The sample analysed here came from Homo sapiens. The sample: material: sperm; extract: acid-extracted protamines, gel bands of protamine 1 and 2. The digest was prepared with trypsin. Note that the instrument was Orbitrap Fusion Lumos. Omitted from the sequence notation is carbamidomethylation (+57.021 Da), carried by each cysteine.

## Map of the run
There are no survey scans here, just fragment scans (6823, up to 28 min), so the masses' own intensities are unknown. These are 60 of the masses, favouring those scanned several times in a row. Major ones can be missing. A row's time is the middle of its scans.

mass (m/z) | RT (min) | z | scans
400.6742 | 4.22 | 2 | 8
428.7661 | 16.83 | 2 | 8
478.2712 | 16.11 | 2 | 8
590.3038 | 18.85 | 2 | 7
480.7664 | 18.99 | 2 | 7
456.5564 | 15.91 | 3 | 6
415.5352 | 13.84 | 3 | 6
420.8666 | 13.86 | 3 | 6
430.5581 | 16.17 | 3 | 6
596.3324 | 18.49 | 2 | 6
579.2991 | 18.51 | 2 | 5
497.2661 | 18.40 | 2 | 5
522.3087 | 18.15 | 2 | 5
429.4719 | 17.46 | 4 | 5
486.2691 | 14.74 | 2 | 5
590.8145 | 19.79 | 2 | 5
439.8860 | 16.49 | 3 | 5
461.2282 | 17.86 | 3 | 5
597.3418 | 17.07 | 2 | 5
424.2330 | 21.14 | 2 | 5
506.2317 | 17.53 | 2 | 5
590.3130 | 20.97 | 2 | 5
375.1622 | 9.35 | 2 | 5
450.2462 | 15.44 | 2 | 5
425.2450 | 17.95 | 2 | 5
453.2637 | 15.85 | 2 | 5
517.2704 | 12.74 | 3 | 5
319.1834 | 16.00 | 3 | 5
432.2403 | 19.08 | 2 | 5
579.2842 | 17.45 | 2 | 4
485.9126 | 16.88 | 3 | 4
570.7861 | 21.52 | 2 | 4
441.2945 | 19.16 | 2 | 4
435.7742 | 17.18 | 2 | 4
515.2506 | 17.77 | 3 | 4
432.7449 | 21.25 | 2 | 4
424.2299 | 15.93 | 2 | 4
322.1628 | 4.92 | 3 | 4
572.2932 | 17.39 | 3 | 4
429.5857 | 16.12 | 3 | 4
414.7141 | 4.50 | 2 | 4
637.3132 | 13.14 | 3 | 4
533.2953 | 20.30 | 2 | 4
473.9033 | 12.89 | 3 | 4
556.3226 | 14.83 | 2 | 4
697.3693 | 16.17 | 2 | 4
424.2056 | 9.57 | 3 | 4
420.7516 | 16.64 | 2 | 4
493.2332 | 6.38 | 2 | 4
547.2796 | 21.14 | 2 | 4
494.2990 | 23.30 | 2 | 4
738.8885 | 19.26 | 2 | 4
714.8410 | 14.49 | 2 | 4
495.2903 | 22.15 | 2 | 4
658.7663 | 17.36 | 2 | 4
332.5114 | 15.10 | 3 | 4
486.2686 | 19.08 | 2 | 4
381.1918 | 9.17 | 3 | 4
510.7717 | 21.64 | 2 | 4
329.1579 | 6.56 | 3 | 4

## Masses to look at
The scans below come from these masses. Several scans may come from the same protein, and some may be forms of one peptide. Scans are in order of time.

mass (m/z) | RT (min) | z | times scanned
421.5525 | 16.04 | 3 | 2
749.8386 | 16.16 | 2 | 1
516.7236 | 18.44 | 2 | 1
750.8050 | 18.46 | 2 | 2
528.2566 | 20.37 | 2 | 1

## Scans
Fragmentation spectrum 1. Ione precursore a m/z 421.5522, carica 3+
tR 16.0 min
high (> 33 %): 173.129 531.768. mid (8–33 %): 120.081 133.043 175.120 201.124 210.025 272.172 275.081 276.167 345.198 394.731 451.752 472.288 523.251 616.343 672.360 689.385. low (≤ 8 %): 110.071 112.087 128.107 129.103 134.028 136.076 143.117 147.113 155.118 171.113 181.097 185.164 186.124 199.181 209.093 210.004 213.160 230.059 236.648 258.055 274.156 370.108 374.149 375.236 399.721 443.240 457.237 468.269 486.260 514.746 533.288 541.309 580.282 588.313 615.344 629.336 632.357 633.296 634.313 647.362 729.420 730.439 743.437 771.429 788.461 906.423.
Possible sequences:
#1 SLCNVGFGRPR (99%)
Labelled peaks: 112.09 Imm-R-NH3, 120.08 Imm-F, 133.04 Imm-C(cam), 173.13 a2, 175.12 y1, 201.12 b2, 272.17 y2, 275.08 internal-CN, 345.20 y6++, 374.15 internal-CNV, 394.73 y7++, 443.24 y8-NH3++, 451.75 y8++, 468.27 y4-NH3, 523.25 y9-NH3++, 531.77 y9++, 588.31 y10++, 615.34 y5-NH3, 632.36 y5, 672.36 y6-NH3, 689.39 y6, 771.43 y7-NH3, 788.46 y7

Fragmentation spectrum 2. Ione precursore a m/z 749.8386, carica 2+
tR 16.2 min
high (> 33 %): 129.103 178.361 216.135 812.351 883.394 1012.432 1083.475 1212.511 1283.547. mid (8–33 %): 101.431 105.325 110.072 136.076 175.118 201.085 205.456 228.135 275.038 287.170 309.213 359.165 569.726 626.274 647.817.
Possible sequences:
#1 SKAEAEAWYQCR (99%)
Labelled peaks: 136.08 Imm-Y, 175.12 y1, 201.09 internal-AE, 216.14 b2, 287.17 b3, 626.27 y4, 812.35 y5, 883.39 y6, 1012.43 y7, 1083.48 y8, 1212.51 y9, 1283.55 y10

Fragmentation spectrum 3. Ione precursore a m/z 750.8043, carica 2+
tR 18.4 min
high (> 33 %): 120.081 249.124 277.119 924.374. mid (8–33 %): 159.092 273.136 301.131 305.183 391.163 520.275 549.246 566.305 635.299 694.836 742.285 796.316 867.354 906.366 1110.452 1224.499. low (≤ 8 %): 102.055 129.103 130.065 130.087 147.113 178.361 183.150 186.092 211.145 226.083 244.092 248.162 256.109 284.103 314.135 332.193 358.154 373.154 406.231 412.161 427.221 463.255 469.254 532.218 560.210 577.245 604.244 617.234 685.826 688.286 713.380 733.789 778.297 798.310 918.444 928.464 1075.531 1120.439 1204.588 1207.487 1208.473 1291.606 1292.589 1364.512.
Possible sequences: none found
Some peaks fit a peptide that may have been co-isolated: LPSEFSQFPHGQK/2 at m/z 751.38, with 147.11 y1, 211.15 b2, 332.19 y3, 427.22 b4, 469.25 y4, 566.31 y5, 928.46 y8, 1075.53 y9, 1291.61 y11

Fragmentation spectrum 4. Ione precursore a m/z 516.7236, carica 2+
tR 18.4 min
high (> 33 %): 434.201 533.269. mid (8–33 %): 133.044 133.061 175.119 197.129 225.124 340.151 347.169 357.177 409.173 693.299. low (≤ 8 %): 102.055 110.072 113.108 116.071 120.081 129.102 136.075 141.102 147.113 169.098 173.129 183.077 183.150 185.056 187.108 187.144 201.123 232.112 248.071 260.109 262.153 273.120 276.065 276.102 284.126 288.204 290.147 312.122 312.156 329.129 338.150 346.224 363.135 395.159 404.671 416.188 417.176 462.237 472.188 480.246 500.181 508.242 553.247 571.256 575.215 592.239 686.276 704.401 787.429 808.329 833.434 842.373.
Possible sequences:
#1 (-17.03)-QLDCVSGDR (99%)
Labelled peaks: 133.04 Imm-C(cam), 169.10 internal-VS-H2O, 175.12 y1, 187.11 internal-VS, 197.13 a2, 225.12 b2, 232.11 internal-CV-CO, 248.07 internal-DC-CO, 260.11 internal-CV, 273.12 y2-NH3, 276.07 internal-DC, 290.15 y2, 312.16 a3, 338.15 y6-H2O++, 340.15 b3, 347.17 y3, 404.67 y7++, 416.19 y4-H2O, 417.18 y4-NH3, 434.20 y4, 472.19 a4, 500.18 b4, 533.27 y5, 686.28 b6, 693.30 y6, 808.33 y7

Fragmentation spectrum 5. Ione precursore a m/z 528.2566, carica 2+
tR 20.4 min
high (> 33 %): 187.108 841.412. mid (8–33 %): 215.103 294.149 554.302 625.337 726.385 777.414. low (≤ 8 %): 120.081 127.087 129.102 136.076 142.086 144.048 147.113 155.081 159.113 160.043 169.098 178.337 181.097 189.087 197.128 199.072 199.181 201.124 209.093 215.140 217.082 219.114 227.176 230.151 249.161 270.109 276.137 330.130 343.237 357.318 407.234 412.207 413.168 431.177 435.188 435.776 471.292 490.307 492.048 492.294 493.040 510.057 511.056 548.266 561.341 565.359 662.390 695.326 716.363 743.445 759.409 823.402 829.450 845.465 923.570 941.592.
Possible sequences:
#1 DVDTAFLM(+15.99)K (99%)
Labelled peaks: 120.08 Imm-F, 129.10 y1-H2O, 147.11 y1, 187.11 a2, 189.09 internal-DT-CO, 199.07 internal-DT-H2O, 215.10 b2, 217.08 internal-DT, 219.11 internal-AF, 230.15 y2-CH4SO, 276.14 y2-H2O, 294.15 y2, 330.13 b3, 343.24 y3-CH4SO, 407.23 y3, 412.21 y7-H2O++, 413.17 b4-H2O, 431.18 b4, 435.19 internal-DTAF, 490.31 y4-CH4SO, 554.30 y4, 561.34 y5-CH4SO, 625.34 y5, 662.39 y6-CH4SO, 726.39 y6, 777.41 y7-CH4SO, 823.40 y7-H2O, 841.41 y7

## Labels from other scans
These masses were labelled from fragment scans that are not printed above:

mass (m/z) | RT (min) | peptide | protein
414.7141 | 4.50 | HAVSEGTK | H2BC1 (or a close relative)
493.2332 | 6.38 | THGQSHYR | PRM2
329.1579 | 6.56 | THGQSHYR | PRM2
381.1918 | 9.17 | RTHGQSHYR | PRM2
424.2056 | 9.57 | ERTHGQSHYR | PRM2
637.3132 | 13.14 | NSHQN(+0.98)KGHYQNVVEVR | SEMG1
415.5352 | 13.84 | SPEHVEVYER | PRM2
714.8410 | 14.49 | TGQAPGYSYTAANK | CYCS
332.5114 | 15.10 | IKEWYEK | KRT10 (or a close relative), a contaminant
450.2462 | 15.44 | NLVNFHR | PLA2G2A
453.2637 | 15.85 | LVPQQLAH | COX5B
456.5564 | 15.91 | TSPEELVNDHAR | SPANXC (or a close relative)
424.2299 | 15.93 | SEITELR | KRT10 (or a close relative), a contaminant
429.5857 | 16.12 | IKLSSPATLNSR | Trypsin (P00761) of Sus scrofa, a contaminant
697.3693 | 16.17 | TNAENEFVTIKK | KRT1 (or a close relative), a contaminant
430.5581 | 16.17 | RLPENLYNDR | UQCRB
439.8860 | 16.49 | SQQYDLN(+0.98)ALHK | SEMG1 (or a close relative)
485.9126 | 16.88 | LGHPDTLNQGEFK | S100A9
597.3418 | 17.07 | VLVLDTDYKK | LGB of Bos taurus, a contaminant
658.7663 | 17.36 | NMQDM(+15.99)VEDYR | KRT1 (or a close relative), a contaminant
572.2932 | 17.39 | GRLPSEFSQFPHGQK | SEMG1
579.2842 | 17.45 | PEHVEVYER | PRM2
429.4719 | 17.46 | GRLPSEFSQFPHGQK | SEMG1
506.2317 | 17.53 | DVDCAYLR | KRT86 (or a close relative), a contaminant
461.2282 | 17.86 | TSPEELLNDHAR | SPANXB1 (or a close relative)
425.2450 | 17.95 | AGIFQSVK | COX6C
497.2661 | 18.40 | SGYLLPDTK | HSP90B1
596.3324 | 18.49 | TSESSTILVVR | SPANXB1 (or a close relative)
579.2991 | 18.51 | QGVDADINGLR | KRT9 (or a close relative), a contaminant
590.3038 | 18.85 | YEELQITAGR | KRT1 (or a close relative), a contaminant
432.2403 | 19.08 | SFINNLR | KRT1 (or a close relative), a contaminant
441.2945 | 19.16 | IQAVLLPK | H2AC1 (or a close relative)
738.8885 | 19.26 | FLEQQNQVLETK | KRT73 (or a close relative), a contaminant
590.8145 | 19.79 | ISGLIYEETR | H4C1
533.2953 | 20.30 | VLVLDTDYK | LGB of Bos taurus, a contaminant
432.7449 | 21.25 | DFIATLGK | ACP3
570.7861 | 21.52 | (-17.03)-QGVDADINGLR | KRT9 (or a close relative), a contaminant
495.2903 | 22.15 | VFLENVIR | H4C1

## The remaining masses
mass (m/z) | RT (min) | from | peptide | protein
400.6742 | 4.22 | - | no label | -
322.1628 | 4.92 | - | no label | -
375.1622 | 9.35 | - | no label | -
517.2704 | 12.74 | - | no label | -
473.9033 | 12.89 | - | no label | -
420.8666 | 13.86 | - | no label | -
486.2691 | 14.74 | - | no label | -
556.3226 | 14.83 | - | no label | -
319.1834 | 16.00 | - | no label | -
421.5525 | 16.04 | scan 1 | SLCNVGFGRPR | KRT82 (or a close relative), a contaminant
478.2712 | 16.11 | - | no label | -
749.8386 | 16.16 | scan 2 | SKAEAEAWYQCR | KRT82 (or a close relative), a contaminant
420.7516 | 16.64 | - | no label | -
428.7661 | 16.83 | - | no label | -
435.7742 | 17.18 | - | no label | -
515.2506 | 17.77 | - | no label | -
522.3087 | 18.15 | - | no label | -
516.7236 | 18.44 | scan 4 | (-17.03)-QLDCVSGDR | KRT82 (or a close relative), a contaminant
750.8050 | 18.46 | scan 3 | no label | -
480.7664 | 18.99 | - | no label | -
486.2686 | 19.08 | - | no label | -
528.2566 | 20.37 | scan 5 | DVDTAFLM(+15.99)K | KRT82 (or a close relative), a contaminant
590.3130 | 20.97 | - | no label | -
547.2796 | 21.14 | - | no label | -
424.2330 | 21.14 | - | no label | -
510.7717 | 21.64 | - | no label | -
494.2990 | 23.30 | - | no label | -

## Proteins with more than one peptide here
- Scans 1, 2, 4 and 5: 4 peptides of Keratin, type II cuticular Hb2 (KRT82, Q9NSB4), a common contaminant. These scans cover residues 56-66, 179-187, 228-236 and 303-314 of its 513 residues.